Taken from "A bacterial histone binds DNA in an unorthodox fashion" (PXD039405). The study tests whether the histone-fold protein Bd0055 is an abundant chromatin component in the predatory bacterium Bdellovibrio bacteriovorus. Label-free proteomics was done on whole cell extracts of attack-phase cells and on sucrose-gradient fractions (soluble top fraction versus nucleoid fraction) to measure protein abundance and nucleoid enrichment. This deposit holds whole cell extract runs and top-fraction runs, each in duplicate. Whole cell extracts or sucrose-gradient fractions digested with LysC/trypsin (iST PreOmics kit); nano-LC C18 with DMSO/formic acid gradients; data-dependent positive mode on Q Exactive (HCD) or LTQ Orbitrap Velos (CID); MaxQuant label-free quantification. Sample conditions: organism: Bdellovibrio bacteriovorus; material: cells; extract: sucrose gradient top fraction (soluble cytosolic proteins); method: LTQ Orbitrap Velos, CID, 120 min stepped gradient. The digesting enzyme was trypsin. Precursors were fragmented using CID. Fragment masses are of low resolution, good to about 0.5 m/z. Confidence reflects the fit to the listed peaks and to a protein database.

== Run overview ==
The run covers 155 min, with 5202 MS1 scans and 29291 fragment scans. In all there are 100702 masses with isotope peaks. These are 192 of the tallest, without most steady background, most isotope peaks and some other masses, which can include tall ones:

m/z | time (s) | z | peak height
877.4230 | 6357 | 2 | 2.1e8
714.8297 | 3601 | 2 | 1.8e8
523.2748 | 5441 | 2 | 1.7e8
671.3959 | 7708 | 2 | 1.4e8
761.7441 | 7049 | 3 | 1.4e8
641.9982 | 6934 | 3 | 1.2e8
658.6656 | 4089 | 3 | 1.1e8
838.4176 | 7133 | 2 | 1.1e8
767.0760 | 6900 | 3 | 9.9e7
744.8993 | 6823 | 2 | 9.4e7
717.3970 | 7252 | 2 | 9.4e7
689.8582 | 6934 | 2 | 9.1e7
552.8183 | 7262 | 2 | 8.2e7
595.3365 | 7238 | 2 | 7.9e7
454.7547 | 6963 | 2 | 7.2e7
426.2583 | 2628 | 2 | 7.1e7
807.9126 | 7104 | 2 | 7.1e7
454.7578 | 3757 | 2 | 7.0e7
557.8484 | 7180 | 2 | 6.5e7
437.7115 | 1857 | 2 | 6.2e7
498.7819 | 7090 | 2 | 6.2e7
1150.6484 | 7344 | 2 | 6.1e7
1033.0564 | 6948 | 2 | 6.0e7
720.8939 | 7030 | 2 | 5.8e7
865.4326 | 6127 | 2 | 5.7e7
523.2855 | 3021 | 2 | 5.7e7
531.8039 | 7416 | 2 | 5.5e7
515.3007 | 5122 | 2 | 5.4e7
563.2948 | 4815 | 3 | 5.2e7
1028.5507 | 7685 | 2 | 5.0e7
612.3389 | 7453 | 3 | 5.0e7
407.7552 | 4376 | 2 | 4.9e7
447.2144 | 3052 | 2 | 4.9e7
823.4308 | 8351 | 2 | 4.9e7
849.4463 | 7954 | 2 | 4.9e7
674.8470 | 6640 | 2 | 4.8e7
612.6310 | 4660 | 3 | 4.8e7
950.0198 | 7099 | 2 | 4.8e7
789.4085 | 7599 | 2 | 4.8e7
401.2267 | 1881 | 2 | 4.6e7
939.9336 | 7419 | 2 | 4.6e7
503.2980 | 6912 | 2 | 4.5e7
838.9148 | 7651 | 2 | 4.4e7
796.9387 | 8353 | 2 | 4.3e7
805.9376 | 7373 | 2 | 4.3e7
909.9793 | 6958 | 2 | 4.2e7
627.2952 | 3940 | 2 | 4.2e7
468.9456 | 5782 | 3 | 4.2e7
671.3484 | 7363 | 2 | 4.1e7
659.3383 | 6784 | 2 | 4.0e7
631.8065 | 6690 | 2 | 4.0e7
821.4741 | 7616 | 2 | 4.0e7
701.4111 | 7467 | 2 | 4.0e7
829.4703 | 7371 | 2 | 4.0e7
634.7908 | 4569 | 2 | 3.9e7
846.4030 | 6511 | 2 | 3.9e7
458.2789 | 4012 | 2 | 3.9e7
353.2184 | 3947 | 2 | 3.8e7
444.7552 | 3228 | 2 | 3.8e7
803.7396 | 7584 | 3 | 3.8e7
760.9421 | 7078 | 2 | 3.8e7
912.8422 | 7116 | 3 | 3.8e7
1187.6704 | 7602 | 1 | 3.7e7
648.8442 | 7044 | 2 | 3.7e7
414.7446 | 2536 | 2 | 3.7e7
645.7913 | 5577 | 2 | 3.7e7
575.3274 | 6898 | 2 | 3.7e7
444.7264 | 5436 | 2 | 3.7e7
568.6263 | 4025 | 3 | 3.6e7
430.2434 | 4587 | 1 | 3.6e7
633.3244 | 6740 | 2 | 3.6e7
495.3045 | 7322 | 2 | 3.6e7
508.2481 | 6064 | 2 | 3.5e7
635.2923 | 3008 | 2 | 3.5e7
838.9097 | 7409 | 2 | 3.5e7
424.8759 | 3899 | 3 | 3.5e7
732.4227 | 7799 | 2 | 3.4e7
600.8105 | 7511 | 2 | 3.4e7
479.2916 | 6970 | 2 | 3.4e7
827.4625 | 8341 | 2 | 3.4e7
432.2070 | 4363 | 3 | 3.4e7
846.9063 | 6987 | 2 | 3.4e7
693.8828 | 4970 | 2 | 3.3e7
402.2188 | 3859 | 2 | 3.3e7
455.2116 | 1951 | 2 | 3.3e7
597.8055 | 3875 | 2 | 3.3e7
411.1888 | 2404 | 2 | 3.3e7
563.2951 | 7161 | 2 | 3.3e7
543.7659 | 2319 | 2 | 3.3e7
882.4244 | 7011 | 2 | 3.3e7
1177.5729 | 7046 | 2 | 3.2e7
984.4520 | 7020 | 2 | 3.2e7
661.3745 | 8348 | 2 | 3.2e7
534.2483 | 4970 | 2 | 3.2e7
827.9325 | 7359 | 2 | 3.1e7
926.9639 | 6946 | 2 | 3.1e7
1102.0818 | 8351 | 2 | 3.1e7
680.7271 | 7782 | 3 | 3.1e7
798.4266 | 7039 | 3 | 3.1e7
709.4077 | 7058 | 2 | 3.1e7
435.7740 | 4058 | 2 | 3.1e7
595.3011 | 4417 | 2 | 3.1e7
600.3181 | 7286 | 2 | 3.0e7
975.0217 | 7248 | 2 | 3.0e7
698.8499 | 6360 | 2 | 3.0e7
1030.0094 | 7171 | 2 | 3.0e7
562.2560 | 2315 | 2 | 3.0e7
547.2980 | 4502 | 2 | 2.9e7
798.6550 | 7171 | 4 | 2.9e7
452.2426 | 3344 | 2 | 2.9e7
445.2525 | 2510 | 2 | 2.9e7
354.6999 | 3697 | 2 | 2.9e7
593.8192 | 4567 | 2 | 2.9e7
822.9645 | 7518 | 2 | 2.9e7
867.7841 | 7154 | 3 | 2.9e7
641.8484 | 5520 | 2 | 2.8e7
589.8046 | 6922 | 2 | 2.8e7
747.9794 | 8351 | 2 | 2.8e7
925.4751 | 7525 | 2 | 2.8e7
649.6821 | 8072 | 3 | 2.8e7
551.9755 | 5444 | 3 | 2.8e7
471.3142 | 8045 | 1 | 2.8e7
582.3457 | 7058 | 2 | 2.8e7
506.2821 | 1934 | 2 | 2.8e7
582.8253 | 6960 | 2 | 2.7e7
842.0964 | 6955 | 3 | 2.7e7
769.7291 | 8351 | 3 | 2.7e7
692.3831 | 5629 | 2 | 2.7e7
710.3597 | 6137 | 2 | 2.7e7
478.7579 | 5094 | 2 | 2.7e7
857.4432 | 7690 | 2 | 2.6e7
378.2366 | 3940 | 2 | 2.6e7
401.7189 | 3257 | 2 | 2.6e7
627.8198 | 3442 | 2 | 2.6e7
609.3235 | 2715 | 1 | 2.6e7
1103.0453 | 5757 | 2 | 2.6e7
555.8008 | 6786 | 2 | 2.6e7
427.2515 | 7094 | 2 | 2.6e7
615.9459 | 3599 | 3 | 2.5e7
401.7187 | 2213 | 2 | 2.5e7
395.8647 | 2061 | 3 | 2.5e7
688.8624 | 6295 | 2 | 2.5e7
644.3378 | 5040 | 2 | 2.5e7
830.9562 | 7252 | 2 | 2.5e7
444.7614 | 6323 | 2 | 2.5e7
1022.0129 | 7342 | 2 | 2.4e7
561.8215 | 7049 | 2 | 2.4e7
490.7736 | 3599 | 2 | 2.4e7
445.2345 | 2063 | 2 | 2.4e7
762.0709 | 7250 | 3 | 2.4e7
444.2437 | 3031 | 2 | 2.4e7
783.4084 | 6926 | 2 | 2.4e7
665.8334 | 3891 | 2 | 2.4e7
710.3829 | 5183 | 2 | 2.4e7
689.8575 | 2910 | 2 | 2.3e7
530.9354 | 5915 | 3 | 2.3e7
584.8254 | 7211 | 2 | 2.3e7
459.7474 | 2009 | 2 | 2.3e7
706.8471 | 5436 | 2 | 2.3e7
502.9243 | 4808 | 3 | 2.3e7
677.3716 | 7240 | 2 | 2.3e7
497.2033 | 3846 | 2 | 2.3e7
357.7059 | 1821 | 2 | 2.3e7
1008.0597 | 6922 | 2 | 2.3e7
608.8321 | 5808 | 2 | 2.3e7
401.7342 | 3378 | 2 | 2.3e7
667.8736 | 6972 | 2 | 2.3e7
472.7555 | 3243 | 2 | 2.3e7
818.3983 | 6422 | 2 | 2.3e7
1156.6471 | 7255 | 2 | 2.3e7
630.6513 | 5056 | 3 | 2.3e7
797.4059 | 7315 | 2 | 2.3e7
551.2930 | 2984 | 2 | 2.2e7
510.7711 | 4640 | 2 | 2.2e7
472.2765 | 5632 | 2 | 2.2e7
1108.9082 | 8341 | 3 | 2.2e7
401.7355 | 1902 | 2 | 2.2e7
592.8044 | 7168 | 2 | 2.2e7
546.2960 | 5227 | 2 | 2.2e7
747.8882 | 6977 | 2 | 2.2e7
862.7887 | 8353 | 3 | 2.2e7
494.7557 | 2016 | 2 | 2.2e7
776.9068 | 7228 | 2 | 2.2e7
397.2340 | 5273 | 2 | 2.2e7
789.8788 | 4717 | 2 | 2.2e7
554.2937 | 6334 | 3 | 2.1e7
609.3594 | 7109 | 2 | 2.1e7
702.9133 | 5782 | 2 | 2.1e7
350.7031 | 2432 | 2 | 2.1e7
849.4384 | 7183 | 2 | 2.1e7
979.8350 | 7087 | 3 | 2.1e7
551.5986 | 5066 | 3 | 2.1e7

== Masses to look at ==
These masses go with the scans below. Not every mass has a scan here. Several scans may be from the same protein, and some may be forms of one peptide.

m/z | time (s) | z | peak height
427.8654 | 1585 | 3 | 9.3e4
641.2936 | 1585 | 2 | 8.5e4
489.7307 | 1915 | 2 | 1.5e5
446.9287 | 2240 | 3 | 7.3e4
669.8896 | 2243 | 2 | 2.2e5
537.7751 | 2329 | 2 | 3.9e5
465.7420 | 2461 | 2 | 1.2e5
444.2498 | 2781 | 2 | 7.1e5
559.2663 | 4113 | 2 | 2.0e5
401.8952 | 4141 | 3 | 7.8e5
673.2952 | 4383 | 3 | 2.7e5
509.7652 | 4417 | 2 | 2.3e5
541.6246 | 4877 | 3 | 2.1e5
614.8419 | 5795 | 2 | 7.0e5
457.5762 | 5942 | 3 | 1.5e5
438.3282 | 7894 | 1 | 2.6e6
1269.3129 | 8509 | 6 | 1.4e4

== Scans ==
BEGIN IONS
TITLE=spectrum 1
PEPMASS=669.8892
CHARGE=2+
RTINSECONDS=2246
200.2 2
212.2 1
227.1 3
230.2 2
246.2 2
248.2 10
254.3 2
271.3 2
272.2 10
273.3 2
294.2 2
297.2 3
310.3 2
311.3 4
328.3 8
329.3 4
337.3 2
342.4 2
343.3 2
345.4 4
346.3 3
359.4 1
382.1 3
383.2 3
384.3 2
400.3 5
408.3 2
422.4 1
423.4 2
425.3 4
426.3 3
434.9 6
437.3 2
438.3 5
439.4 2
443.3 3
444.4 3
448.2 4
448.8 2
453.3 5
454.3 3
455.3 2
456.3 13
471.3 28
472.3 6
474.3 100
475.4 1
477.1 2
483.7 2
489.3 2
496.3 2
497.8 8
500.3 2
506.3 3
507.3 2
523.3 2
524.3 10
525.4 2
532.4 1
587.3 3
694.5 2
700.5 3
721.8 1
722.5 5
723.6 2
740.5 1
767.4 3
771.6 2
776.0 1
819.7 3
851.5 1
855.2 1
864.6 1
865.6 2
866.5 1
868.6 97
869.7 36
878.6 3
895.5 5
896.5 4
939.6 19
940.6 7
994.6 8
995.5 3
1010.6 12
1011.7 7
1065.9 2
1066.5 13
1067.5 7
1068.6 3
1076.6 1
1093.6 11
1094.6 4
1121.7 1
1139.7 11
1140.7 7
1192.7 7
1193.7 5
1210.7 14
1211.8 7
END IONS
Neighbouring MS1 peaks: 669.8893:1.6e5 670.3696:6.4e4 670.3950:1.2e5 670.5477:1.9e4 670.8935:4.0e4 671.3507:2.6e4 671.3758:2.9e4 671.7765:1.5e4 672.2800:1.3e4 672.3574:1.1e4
Peak identities: 246.2 [y(2) +VK], 345.4 [y(3) +V], 700.5 [y(6) +QQV], 868.6 [y(8) +PA], 939.6 [y(9) +A], 1010.6 [y(10) +A], 1139.7 [y(11) +E], 1210.7 [y(12) +A], 400.3 [b(4)], 471.3 [b(5) +A], 767.4 [b(8) +PAQ], 895.5 [b(9) +Q], 994.6 [b(10) +V], 1093.6 [b(11) +V], 328.3 [y(3)-NH3], 311.3 [b(3)-H2O], 383.2 [b(4)-NH3], 453.3 [b(5)-H2O], 443.3 [a(5)], 472.3 [b(5) iso1], 869.7 [y(8) iso1], 940.6 [y(9) iso1], 995.5 [b(10) iso1], 1011.7 [y(10) iso1], 1094.6 [b(11) iso1], 1140.7 [y(11) iso1], 1211.8 [y(12) iso1]
Likeliest peptide: KAEAAPAQQVVVK
Confidence: 99%
Lower-ranked matches: none
From: AgmX/PglI C-terminal domain-containing protein (Bd1476, Q6MMZ3)

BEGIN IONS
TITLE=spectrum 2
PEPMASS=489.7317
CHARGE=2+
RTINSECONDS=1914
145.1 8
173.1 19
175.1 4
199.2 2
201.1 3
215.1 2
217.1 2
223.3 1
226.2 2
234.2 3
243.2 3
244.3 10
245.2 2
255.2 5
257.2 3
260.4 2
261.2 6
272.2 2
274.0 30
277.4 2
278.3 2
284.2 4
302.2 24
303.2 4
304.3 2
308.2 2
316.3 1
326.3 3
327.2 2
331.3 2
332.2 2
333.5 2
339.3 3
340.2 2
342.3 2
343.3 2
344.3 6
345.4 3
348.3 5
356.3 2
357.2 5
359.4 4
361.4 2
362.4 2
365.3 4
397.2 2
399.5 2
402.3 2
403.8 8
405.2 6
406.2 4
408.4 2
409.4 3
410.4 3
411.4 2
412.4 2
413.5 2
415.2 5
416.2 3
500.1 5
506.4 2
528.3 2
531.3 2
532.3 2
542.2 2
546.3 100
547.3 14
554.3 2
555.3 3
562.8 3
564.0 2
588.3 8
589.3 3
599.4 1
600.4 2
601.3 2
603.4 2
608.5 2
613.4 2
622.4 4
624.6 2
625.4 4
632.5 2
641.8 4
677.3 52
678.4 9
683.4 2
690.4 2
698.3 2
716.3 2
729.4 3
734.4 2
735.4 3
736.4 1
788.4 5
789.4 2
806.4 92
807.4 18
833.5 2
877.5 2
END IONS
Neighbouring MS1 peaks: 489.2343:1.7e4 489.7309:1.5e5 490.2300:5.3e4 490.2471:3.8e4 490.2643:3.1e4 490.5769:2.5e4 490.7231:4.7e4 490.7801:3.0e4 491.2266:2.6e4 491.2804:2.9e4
Peak identities: 234.2 [y(2) +SK], 348.3 [y(4) +GG], 546.3 [y(6) +PT], 677.3 [y(7) +M], 806.4 [y(8) +E], 403.8 [y(8)²⁺], 877.5 [y(9) +A], 173.1 [b(2) +TA], 302.2 [b(3) +E], 528.3 [y(6)-H2O], 788.4 [y(8)-H2O], 284.2 [b(3)-H2O], 415.2 [b(4)-H2O], 145.1 [a(2)], 405.2 [a(4)], 274.0 [y(6)²⁺ or a(3)], 547.3 [y(6) iso1], 678.4 [y(7) iso1], 807.4 [y(8) iso1]
Likeliest peptide: TAEMPTGGSK
Confidence: 95%
Lower-ranked matches: none
From: AgmX/PglI C-terminal domain-containing protein (Bd1476, Q6MMZ3)

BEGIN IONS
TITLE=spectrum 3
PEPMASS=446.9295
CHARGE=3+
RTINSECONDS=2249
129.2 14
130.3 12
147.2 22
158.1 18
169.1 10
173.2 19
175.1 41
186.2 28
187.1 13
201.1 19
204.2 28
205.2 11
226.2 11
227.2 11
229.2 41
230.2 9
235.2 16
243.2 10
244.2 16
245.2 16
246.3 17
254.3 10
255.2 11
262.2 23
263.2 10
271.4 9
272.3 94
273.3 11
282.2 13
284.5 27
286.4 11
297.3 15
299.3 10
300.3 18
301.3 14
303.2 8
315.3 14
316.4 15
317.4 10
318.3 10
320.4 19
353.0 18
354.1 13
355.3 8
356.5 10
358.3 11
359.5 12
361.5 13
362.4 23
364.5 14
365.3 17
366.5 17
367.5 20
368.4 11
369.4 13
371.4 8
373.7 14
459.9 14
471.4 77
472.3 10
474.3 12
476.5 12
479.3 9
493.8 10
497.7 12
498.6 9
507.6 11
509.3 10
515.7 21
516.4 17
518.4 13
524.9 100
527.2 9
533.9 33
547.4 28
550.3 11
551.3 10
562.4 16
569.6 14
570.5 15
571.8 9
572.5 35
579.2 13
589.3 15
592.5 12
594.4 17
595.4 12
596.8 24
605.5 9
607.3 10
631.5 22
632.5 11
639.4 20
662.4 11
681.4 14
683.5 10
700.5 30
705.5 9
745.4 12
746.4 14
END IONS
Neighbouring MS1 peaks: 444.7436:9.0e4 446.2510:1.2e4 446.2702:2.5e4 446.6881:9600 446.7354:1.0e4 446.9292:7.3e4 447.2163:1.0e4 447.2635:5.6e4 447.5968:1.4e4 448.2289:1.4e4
The same neutral mass as scan 1, at another charge and at about the same time. Recurring here: that scan's b(5), y(2) and y(6).
Peak identities: 147.2 [y(1) +K], 246.3 [y(2) +V], 572.5 [y(5) +QVV], 700.5 [y(6) +Q], 570.5 [y(11)²⁺], 471.4 [b(5)], 639.4 [b(7) +PA], 320.4 [b(7)²⁺], 547.4 [b(11)²⁺], 229.2 [y(2)-NH3], 472.3 [b(5) iso1]
Likeliest peptide: KAEAAPAQQVVVK
Confidence: 99%
Lower-ranked matches: none
From: AgmX/PglI C-terminal domain-containing protein (Bd1476, Q6MMZ3)

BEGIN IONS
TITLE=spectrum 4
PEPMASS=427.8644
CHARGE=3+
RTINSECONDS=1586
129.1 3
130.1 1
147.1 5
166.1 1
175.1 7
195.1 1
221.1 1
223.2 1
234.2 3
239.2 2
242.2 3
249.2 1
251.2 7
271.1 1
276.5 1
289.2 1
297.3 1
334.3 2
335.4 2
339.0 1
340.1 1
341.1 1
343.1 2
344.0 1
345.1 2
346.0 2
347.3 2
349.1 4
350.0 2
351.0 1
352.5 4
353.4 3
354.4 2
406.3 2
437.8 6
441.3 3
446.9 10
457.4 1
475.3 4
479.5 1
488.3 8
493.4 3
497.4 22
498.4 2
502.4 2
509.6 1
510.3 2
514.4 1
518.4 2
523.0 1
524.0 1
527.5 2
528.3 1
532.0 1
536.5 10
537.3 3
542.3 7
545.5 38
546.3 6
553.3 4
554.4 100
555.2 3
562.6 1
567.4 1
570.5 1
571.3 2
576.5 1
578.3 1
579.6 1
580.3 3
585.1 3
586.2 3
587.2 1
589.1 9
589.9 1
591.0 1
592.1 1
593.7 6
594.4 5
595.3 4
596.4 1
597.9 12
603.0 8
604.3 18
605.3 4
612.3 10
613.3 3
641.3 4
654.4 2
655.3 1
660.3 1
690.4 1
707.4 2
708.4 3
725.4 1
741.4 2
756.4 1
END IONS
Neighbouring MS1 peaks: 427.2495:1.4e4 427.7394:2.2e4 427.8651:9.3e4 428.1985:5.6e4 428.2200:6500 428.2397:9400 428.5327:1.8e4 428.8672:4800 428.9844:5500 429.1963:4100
Peak identities: 349.1 [y(3) +SSR], 406.3 [y(4) +G], 553.3 [y(5) +F], 654.4 [y(6) +T], 446.9 [y(8)²⁺ +TH], 497.4 [y(9)²⁺ +T], 597.9 [y(11)²⁺ +SN], 147.1 [a(2)], 545.5 [b(11)-H2O²⁺ or y(10)-H2O²⁺], 554.4 [y(10)²⁺ or b(11)²⁺], 589.1 [y(11)-H2O²⁺ or y(11)-NH3²⁺], 655.3 [y(6) iso1]
Likeliest peptide: SSNTTHTFGSSR
Confidence: 99%
Lower-ranked matches: none
From: AgmX/PglI C-terminal domain-containing protein (Bd1476, Q6MMZ3)

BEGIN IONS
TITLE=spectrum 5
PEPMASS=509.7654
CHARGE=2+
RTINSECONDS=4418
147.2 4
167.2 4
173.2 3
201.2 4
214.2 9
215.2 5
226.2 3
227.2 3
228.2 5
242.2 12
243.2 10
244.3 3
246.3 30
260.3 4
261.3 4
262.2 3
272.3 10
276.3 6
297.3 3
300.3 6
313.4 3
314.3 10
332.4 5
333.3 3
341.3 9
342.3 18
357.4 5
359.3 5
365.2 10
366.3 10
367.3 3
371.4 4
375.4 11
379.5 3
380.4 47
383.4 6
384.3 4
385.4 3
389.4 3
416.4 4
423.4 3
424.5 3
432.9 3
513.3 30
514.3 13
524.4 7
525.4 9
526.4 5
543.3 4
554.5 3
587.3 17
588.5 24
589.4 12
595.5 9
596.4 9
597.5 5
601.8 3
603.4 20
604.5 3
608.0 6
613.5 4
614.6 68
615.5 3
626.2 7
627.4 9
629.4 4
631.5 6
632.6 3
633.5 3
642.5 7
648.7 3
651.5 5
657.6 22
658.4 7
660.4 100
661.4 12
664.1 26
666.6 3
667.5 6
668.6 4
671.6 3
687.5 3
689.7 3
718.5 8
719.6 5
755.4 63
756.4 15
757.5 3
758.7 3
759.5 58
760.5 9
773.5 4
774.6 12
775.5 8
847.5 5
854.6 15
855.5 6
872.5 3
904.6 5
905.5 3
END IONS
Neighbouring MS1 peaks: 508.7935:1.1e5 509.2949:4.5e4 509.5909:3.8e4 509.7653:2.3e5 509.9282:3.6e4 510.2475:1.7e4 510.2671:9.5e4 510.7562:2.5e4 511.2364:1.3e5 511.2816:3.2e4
Peak identities: 147.2 [y(1) +K], 246.3 [y(2) +V], 375.4 [y(3) +E], 603.4 [y(5) +DL], 660.4 [y(6) +G], 759.5 [y(7) +V], 380.4 [y(7)²⁺], 260.3 [b(2) +QM], 359.3 [b(3) +V], 773.5 [b(7)], 228.2 [y(2)-H2O], 642.5 [y(6)-H2O], 242.2 [b(2)-H2O], 341.3 [b(3)-H2O], 342.3 [b(3)-NH3], 513.3 [b(5)-H2O], 627.4 [b(6)-NH3], 755.4 [b(7)-H2O], 854.6 [b(8)-H2O], 604.5 [y(5) iso1], 661.4 [y(6) iso1], 760.5 [y(7) iso1]
Likeliest peptide: QMVGDLEVK
Confidence: 95%
Lower-ranked matches: none
From: AgmX/PglI C-terminal domain-containing protein (Bd1476, Q6MMZ3)

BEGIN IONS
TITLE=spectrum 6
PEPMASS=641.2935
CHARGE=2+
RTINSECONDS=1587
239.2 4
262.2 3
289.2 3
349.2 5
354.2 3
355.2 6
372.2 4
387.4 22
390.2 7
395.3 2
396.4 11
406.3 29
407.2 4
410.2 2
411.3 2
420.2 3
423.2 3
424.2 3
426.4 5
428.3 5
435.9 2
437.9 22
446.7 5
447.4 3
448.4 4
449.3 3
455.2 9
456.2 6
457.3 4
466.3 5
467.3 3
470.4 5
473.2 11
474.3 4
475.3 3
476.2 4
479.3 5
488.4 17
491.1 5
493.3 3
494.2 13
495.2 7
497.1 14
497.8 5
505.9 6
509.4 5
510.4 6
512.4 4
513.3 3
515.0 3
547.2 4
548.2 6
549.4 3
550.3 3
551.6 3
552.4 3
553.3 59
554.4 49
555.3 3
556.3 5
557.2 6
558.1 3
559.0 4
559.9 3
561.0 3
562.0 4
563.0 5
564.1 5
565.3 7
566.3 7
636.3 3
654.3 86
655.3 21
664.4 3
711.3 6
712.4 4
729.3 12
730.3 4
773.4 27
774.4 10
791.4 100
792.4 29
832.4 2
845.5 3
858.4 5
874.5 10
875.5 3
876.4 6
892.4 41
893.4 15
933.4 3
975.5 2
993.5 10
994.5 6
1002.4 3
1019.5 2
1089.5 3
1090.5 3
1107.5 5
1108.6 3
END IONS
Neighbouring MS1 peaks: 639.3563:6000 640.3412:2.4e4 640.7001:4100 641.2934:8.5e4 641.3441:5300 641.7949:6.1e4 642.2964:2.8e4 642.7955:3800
The same neutral mass as scan 4, in a different charge state and at about the same time. Recurring here: scan 4's y(3), y(4), y(5) and y(6).
Peak identities: 262.2 [y(2) +SR], 349.2 [y(3) +S], 406.3 [y(4) +G], 553.3 [y(5) +F], 654.3 [y(6) +T], 791.4 [y(7) +H], 396.4 [y(7)²⁺], 892.4 [y(8) +T], 993.5 [y(9) +T], 289.2 [b(3) +SSN], 390.2 [b(4) +T], 729.3 [b(7) +THT], 876.4 [b(8) +F], 933.4 [b(9) +G], 636.3 [y(6)-H2O], 773.4 [y(7)-H2O], 387.4 [y(7)-H2O²⁺], 874.5 [y(8)-H2O], 437.9 [y(8)-H2O²⁺], 975.5 [y(9)-H2O], 488.4 [y(9)-H2O²⁺], 372.2 [b(4)-H2O], 473.2 [b(5)-H2O], 711.3 [b(7)-H2O], 858.4 [b(8)-H2O], 407.2 [y(4) iso1], 655.3 [y(6) iso1], 730.3 [b(7) iso1], 792.4 [y(7) iso1], 893.4 [y(8) iso1], 994.5 [y(9) iso1]
Likeliest peptide: SSNTTHTFGSSR
Confidence: 99%
Lower-ranked matches: none
From: AgmX/PglI C-terminal domain-containing protein (Bd1476, Q6MMZ3)

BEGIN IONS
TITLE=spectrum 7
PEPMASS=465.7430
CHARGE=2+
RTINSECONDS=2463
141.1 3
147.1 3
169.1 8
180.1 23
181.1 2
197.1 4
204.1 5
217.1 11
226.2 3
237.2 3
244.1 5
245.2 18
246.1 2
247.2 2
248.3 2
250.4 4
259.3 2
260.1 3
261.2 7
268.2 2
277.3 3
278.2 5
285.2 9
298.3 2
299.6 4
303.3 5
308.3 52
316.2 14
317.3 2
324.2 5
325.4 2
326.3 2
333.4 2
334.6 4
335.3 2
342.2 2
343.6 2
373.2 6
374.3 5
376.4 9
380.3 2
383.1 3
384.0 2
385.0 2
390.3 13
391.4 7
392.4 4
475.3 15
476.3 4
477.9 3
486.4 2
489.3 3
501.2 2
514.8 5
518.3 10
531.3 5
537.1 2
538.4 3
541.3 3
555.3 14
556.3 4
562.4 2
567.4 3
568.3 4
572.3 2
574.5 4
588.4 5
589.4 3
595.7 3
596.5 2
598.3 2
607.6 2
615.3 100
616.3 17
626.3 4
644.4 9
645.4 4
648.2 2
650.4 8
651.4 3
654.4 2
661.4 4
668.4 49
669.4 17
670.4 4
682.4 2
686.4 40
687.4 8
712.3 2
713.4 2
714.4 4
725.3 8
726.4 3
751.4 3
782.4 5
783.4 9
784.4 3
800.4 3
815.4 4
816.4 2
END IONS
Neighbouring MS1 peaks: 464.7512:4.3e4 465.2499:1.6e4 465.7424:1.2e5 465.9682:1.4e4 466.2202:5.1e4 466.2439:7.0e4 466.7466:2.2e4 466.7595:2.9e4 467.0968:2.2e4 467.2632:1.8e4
Peak identities: 390.3 [y(4)], 518.3 [y(5) +Q], 615.3 [y(6) +P], 308.3 [y(6)²⁺], 686.4 [y(7) +A], 783.4 [y(8) +P], 245.2 [b(2) +FP], 316.2 [b(3) +A], 541.3 [b(5) +PQ], 373.2 [y(4)-NH3], 668.4 [y(7)-H2O], 217.1 [a(2)], 616.3 [y(6) iso1], 687.4 [y(7) iso1], 784.4 [y(8) iso1]
Likeliest peptide: FPAPQGGTR
Confidence: 85%
Lower-ranked matches: anything else (15%)
From: AgmX/PglI C-terminal domain-containing protein (Bd1476, Q6MMZ3)

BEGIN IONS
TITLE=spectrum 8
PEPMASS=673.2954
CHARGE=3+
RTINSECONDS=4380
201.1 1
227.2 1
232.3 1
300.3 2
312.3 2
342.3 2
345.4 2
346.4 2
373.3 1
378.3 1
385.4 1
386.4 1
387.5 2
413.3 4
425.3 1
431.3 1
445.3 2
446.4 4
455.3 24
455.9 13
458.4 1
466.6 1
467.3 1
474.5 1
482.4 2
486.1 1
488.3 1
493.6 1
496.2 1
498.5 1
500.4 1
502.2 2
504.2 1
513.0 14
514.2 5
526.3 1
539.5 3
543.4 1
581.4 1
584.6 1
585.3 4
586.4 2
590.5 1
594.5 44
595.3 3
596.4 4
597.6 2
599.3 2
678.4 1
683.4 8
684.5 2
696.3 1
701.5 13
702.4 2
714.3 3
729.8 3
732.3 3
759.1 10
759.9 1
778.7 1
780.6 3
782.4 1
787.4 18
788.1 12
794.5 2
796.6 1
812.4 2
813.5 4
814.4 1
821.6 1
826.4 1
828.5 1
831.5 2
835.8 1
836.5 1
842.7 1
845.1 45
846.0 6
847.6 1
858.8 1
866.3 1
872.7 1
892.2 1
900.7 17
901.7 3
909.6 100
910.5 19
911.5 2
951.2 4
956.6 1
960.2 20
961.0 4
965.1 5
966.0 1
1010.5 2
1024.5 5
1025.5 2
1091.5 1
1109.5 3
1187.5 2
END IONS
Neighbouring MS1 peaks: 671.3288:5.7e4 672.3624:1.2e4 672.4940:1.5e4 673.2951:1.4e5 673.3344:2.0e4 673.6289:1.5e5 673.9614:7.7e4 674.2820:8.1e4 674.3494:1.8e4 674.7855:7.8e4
Peak identities: 482.4 [y(4)], 539.5 [y(5) +G], 596.4 [y(6) +G], 683.4 [y(7) +S], 812.4 [y(8) +E], 455.3 [y(9)²⁺ +P], 1024.5 [y(10) +D], 513.0 [y(10)²⁺], 1187.5 [y(11) +Y], 594.5 [y(11)²⁺], 701.5 [y(13)²⁺ +DV], 759.1 [y(14)²⁺ +D], 787.4 [y(15)²⁺ +G], 845.1 [y(16)²⁺ +D], 960.2 [y(18)²⁺ +TE], 445.3 [b(4)], 732.3 [b(7) +GDD], 831.5 [b(8) +V], 1109.5 [b(10) +YD], 446.4 [y(9)-H2O²⁺], 900.7 [y(17)-H2O²⁺], 312.3 [b(3)-H2O], 714.3 [b(7)-H2O], 813.5 [b(8)-H2O], 909.6 [y(17)²⁺ or y(9)], 684.5 [y(7) iso1], 814.4 [b(8)-H2O iso1], 1025.5 [y(10) iso1]
Likeliest peptide: VTEDGDDVYDPESGGHIGR
Confidence: 99%
Lower-ranked matches: none
From: Flagellar assembly protein T C-terminal domain-containing protein (Bd2076, Q6MLD6)

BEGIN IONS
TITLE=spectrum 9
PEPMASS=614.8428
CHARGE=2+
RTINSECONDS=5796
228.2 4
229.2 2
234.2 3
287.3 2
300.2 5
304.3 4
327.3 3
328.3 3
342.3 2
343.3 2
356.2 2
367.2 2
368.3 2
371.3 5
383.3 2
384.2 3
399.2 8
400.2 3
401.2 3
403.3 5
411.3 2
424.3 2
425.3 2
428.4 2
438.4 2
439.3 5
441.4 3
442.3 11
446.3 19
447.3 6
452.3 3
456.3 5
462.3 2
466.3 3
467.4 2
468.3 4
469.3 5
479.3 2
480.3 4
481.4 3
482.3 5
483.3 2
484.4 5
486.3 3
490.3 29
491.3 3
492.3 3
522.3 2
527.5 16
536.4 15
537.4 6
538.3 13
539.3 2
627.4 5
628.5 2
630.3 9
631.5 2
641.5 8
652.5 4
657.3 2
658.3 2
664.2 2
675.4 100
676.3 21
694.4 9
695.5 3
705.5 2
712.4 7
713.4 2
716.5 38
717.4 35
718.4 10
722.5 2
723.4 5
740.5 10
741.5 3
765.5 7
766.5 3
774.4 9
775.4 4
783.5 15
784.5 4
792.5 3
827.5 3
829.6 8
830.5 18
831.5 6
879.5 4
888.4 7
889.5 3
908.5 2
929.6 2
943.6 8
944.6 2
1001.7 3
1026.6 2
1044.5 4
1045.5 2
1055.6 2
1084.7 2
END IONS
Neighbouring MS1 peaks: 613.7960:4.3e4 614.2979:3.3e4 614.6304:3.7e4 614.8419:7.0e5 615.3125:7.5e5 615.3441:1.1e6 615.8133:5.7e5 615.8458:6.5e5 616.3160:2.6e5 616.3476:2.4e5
Peak identities: 234.2 [y(2) +SK], 446.3 [y(4) +PD], 630.3 [y(6) +IA], 717.4 [y(7) +S], 830.5 [y(8) +I], 1044.5 [y(10) +DV], 300.2 [b(3) +LAD], 399.2 [b(4) +V], 712.4 [b(7) +ISI], 783.5 [b(8) +A], 694.4 [b(7)-H2O], 765.5 [b(8)-H2O], 371.3 [a(4)], 484.4 [a(5)], 400.2 [b(4) iso1], 447.3 [y(4) iso1], 631.5 [y(6) iso1], 695.5 [b(7)-H2O iso1], 713.4 [b(7) iso1], 718.4 [y(7) iso1], 766.5 [b(8)-H2O iso1], 784.5 [b(8) iso1], 831.5 [y(8) iso1], 1045.5 [y(10) iso1]
Likeliest peptide: LADVISIAPDSK
Confidence: 99%
Lower-ranked matches: none
From: AgmX/PglI C-terminal domain-containing protein (Bd1476, Q6MMZ3)

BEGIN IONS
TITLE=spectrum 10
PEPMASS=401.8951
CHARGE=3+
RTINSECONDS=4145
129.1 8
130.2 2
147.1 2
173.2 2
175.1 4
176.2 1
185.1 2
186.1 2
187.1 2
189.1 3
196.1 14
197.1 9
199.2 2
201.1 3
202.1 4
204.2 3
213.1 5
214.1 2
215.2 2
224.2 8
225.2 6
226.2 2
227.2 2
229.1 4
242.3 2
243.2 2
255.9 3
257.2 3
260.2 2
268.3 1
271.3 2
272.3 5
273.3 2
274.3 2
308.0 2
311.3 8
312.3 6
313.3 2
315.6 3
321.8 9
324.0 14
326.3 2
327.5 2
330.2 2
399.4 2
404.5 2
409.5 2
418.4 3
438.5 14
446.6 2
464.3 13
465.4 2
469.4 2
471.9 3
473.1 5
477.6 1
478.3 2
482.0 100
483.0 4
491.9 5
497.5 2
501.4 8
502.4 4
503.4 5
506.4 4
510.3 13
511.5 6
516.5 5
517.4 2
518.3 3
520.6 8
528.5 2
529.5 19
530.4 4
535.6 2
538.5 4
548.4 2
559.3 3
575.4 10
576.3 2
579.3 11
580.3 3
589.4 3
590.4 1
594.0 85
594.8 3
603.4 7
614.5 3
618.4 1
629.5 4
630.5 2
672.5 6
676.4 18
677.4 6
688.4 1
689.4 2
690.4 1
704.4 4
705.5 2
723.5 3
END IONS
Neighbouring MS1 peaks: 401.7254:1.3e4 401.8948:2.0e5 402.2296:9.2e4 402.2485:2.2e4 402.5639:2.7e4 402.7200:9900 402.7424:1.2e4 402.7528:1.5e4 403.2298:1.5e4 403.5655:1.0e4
Peak identities: 147.1 [y(1) +K], 204.2 [y(2) +G], 464.3 [y(4) +LF], 579.3 [y(5) +D], 676.4 [y(6) +P], 438.5 [y(8)²⁺ +AK], 482.0 [y(9)²⁺ +S], 321.8 [y(9)³⁺], 510.3 [b(5)-H2O], 520.6 [b(10)-H2O²⁺], 529.5 [b(10)²⁺ or y(10)-H2O²⁺], 465.4 [y(4) iso1], 580.3 [y(5) iso1], 677.4 [y(6) iso1]
Likeliest peptide: QLSAKPDLFGK
Confidence: 98%
Lower-ranked matches: none
From: AgmX/PglI C-terminal domain-containing protein (Bd1476, Q6MMZ3)

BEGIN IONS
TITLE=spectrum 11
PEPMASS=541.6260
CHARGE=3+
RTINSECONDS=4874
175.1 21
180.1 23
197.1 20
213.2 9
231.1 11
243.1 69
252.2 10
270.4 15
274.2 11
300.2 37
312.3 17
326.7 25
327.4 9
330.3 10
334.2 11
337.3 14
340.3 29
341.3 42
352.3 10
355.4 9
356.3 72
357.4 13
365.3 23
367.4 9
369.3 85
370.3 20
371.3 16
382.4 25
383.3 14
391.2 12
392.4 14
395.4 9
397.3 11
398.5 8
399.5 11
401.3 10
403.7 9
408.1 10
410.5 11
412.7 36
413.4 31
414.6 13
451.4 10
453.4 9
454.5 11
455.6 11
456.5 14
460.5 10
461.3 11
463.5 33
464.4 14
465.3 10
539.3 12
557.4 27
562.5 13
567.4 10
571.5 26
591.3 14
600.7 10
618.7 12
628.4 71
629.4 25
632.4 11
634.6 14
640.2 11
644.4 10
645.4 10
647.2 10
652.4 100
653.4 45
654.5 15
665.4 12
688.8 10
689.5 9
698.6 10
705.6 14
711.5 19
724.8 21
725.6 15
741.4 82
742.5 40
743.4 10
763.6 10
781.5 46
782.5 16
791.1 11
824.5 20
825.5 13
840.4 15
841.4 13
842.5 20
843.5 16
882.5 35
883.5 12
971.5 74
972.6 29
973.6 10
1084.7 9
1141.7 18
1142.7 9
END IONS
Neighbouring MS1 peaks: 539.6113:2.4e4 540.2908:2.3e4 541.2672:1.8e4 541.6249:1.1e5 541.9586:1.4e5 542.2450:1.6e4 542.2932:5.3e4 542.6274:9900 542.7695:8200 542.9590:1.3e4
Peak identities: 175.1 [y(1) +R], 312.3 [y(2) +H], 369.3 [y(3) +G], 652.4 [y(6) +LGL], 781.5 [y(7) +E], 391.2 [y(7)²⁺], 882.5 [y(8) +T], 356.3 [y(10)³⁺ +AL], 698.6 [y(13)²⁺ +AEE], 557.4 [b(5)], 628.4 [b(6) +A], 741.4 [b(7) +L], 842.5 [b(8) +T], 971.5 [b(9) +E], 1141.7 [b(11) +LG], 571.5 [b(11)²⁺], 352.3 [y(3)-NH3], 824.5 [b(8)-H2O], 539.3 [y(5) or b(5)-H2O], 370.3 [y(3) iso1], 629.4 [b(6) iso1], 653.4 [y(6) iso1], 742.5 [b(7) iso1], 782.5 [y(7) iso1], 825.5 [b(8)-H2O iso1], 883.5 [y(8) iso1], 972.6 [b(9) iso1], 1142.7 [b(11) iso1]
Likeliest peptide: ARAEEALTELGLGHR
Confidence: 99%
Lower-ranked matches: none
From: ABC-type transporter, ATP-binding protein (Bd0341, Q6MQW2)

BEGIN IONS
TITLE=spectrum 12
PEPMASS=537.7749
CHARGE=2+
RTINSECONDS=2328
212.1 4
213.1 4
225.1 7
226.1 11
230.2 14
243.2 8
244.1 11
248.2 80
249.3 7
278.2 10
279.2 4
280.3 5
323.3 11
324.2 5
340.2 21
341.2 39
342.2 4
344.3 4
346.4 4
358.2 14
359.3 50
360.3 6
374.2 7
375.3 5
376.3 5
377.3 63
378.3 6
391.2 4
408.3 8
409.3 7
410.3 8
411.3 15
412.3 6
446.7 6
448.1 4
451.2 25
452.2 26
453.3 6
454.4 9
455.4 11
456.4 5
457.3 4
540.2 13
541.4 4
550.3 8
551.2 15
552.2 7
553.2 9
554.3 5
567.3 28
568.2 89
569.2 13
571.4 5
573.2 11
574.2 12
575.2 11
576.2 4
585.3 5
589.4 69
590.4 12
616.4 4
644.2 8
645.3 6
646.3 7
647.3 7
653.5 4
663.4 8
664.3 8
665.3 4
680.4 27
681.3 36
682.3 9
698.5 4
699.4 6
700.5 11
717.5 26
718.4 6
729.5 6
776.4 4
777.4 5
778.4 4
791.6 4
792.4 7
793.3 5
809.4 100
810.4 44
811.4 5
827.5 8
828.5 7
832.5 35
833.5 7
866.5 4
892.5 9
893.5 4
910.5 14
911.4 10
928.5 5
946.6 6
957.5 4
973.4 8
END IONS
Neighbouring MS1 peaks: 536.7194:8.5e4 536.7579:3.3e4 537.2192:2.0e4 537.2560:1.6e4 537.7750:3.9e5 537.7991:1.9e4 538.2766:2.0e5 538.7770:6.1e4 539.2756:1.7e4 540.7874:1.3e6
Peak identities: 248.2 [y(2) +TK], 377.3 [y(3) +E], 589.4 [y(5) +VL], 717.5 [y(6) +Q], 832.5 [y(7) +D], 946.6 [y(8) +N], 243.2 [b(2) +QN], 358.2 [b(3) +D], 585.3 [b(5) +QV], 698.5 [b(6) +L], 827.5 [b(7) +E], 230.2 [y(2)-H2O], 571.4 [y(5)-H2O], 700.5 [y(6)-NH3], 225.1 [b(2)-H2O], 226.1 [b(2)-NH3], 340.2 [b(3)-H2O], 341.2 [b(3)-NH3], 567.3 [b(5)-H2O], 568.2 [b(5)-NH3], 680.4 [b(6)-H2O], 681.3 [b(6)-NH3], 809.4 [b(7)-H2O], 910.5 [b(8)-H2O], 359.3 [y(6)²⁺ or y(3)-H2O], 378.3 [y(3) iso1], 569.2 [b(5)-NH3 iso1], 590.4 [y(5) iso1], 682.3 [b(6)-NH3 iso1], 718.4 [y(6) iso1], 810.4 [b(7)-H2O iso1], 833.5 [y(7) iso1]
Likeliest peptide: QNDQVLETK
Confidence: 99%
Lower-ranked matches: none
From: AgmX/PglI C-terminal domain-containing protein (Bd1476, Q6MMZ3)

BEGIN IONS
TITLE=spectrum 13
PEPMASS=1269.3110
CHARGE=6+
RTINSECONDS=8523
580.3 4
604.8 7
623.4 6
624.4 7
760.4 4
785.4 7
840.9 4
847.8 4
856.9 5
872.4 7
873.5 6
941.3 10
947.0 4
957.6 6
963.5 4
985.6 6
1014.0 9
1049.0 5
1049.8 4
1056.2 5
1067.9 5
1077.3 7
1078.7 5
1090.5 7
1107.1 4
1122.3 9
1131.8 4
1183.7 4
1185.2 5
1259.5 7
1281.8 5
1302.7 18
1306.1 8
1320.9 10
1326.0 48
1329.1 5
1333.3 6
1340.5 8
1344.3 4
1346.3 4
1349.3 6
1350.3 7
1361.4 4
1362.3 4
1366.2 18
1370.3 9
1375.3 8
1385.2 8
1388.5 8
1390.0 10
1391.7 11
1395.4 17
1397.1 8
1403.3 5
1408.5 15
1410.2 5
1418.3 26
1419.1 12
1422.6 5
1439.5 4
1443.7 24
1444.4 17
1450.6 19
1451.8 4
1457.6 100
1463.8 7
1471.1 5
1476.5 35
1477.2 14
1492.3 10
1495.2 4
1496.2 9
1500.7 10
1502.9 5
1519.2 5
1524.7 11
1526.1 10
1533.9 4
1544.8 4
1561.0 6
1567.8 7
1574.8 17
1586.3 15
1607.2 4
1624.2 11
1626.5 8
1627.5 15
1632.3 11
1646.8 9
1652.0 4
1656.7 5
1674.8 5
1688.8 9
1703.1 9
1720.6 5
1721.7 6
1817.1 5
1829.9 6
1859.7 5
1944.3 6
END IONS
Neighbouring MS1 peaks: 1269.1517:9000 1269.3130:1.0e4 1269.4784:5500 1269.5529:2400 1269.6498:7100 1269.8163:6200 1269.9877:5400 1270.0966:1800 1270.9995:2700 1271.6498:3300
Peak identities: nothing assigned
Likeliest peptide: unassigned

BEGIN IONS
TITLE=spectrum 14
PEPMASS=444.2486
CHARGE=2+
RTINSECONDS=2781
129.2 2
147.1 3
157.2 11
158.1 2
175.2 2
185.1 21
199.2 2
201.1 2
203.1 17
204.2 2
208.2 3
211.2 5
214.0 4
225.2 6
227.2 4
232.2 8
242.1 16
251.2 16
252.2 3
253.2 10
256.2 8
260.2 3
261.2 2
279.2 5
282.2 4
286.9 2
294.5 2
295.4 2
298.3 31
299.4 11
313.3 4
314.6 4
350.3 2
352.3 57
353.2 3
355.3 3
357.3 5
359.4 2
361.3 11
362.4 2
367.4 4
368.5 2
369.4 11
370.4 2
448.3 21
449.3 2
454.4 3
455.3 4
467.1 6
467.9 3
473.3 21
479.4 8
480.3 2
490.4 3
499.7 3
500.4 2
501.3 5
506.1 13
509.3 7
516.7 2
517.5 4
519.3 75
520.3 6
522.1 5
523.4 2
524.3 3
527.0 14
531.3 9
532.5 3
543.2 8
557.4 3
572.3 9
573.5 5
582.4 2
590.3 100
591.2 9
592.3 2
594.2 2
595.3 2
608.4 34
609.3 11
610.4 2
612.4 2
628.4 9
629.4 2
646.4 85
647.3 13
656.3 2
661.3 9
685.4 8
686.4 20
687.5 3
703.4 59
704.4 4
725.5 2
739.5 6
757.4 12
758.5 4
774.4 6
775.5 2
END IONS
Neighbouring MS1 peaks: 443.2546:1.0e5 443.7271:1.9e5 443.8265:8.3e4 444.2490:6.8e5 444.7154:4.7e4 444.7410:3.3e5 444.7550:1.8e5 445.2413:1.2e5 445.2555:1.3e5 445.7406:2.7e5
Peak identities: 175.2 [y(1) +R], 232.2 [y(2) +G], 361.3 [y(3) +E], 448.3 [y(4) +S], 519.3 [y(5) +A], 590.3 [y(6) +A], 703.4 [y(7) +I], 352.3 [y(7)²⁺], 185.1 [b(2) +AL], 298.3 [b(3) +I], 369.4 [b(4) +A], 656.3 [b(7) +ASE], 501.3 [y(5)-H2O], 572.3 [y(6)-H2O], 686.4 [y(7)-NH3], 509.3 [b(6)-H2O], 628.4 [a(7)], 157.2 [a(2) or y(1)-H2O], 362.4 [y(3) iso1], 370.4 [b(4) iso1], 449.3 [y(4) iso1], 520.3 [y(5) iso1], 591.2 [y(6) iso1], 687.5 [y(7)-NH3 iso1], 704.4 [y(7) iso1]
Likeliest peptide: ALIAASEGR
Confidence: 99%
Lower-ranked matches: none
From: Putative membrane protein with protease subunit (Bd2675, Q6MJU3)

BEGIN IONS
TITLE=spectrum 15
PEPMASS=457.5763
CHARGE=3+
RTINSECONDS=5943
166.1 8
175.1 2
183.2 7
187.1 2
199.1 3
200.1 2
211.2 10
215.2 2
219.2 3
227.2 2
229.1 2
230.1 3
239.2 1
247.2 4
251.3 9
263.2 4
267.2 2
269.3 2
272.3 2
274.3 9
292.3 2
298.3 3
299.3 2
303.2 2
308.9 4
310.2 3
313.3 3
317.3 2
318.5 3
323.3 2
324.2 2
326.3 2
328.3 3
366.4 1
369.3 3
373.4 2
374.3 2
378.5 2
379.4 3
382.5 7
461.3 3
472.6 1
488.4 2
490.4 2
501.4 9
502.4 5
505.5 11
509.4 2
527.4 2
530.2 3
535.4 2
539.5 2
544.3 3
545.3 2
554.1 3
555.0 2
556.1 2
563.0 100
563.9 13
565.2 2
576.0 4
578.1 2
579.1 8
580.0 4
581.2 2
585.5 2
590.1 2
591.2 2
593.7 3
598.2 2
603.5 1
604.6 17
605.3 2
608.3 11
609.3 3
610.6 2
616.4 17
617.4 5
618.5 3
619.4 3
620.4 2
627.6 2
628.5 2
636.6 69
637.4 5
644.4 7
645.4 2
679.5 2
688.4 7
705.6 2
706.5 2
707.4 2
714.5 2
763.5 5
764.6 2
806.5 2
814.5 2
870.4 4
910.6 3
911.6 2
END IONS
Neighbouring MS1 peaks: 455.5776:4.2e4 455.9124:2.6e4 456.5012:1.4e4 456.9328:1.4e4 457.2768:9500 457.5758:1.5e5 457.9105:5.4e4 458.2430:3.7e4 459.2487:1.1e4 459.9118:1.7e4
Peak identities: 501.4 [y(4)], 251.3 [y(4)²⁺], 616.4 [y(5) +D], 308.9 [y(5)²⁺], 763.5 [y(6) +F], 910.6 [y(7) +F], 505.5 [y(8)²⁺ +V], 563.0 [y(9)²⁺ +D], 636.6 [y(10)²⁺ +M[Oxidation]], 247.2 [b(2) +VM[Oxidation]], 461.3 [b(4) +DV], 608.3 [b(5) +F], 870.4 [b(7) +FD], 219.2 [a(2)], 609.3 [b(5) iso1], 617.4 [y(5) iso1], 764.6 [y(6) iso1], 911.6 [y(7) iso1]
Likeliest peptide: VM[Oxidation]DVFFDVVRK
Confidence: 99%
Lower-ranked matches: none
From: ABC-type transporter, ATP-binding protein (Bd0341, Q6MQW2)

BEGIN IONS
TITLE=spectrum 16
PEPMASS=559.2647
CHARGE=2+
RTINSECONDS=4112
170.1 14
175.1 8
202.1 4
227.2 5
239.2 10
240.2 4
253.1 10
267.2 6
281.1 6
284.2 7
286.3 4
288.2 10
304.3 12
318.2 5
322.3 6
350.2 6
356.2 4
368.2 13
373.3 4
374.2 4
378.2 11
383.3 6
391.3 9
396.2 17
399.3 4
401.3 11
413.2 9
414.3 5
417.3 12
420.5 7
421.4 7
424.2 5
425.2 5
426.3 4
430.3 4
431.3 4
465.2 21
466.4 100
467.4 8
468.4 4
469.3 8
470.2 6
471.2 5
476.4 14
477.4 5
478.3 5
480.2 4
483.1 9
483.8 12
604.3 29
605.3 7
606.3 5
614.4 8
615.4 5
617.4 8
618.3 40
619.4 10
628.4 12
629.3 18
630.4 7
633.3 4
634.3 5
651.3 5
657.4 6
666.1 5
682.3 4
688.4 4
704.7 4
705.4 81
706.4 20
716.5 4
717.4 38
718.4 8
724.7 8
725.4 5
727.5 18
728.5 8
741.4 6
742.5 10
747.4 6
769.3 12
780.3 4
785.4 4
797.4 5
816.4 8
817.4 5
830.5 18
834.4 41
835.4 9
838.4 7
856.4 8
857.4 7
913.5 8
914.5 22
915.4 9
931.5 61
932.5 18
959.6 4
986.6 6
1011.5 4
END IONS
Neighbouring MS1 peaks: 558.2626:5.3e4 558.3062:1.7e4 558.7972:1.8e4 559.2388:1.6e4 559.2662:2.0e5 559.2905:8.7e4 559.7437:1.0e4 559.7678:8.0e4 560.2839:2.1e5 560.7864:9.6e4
Peak identities: 175.1 [y(1) +R], 304.3 [y(2) +E], 417.3 [y(3) +L], 618.3 [y(5) +SN], 705.4 [y(6) +S], 834.4 [y(7) +E], 931.5 [y(8) +P], 466.4 [y(8)²⁺], 284.2 [b(2) +WP], 413.2 [b(3) +E], 816.4 [y(7)-H2O], 913.5 [y(8)-H2O], 914.5 [y(8)-NH3], 797.4 [b(7)-NH3], 619.4 [y(5) iso1], 706.4 [y(6) iso1], 835.4 [y(7) iso1], 915.4 [y(8)-NH3 iso1], 932.5 [y(8) iso1]
Likeliest peptide: WPESSNLER
Confidence: 99%
Lower-ranked matches: none
From: DOMON-like domain-containing protein (Bd2499, Q6MKA7)

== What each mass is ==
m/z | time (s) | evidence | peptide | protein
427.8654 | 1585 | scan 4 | SSNTTHTFGSSR | AgmX/PglI C-terminal domain-containing protein (Q6MMZ3)
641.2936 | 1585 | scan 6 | SSNTTHTFGSSR | AgmX/PglI C-terminal domain-containing protein (Q6MMZ3)
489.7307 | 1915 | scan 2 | TAEMPTGGSK | AgmX/PglI C-terminal domain-containing protein (Q6MMZ3)
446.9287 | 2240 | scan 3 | KAEAAPAQQVVVK | AgmX/PglI C-terminal domain-containing protein (Q6MMZ3)
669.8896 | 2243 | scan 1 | KAEAAPAQQVVVK | AgmX/PglI C-terminal domain-containing protein (Q6MMZ3)
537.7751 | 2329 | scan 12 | QNDQVLETK | AgmX/PglI C-terminal domain-containing protein (Q6MMZ3)
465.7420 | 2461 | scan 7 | FPAPQGGTR | AgmX/PglI C-terminal domain-containing protein (Q6MMZ3)
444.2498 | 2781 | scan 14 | ALIAASEGR | Putative membrane protein with protease subunit (Q6MJU3)
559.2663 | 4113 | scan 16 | WPESSNLER | DOMON-like domain-containing protein (Q6MKA7)
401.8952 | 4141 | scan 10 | QLSAKPDLFGK | AgmX/PglI C-terminal domain-containing protein (Q6MMZ3)
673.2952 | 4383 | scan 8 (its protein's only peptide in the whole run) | VTEDGDDVYDPESGGHIGR | Flagellar assembly protein T C-terminal domain-containing protein (Q6MLD6) (rests on one peptide)
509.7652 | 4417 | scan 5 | QMVGDLEVK | AgmX/PglI C-terminal domain-containing protein (Q6MMZ3)
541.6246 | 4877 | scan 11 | ARAEEALTELGLGHR | ABC-type transporter, ATP-binding protein (Q6MQW2)
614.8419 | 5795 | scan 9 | LADVISIAPDSK | AgmX/PglI C-terminal domain-containing protein (Q6MMZ3)
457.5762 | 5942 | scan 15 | VM[Oxidation]DVFFDVVRK | ABC-type transporter, ATP-binding protein (Q6MQW2)
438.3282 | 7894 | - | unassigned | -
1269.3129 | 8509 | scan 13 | unassigned | -

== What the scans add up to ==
- Scans 1, 2, 3, 4, 5, 6, 7, 9, 10 and 12: 8 peptides of AgmX/PglI C-terminal domain-containing protein (Bd1476, Q6MMZ3). These scans cover residues 22-45, 128-136, 166-174, 251-263, 273-282, 416-426 and 467-475 of its 488 residues.
- Scans 11 and 15: 2 peptides of ABC-type transporter, ATP-binding protein (Bd0341, Q6MQW2). These scans cover residues 119-133 and 179-189 of its 221 residues.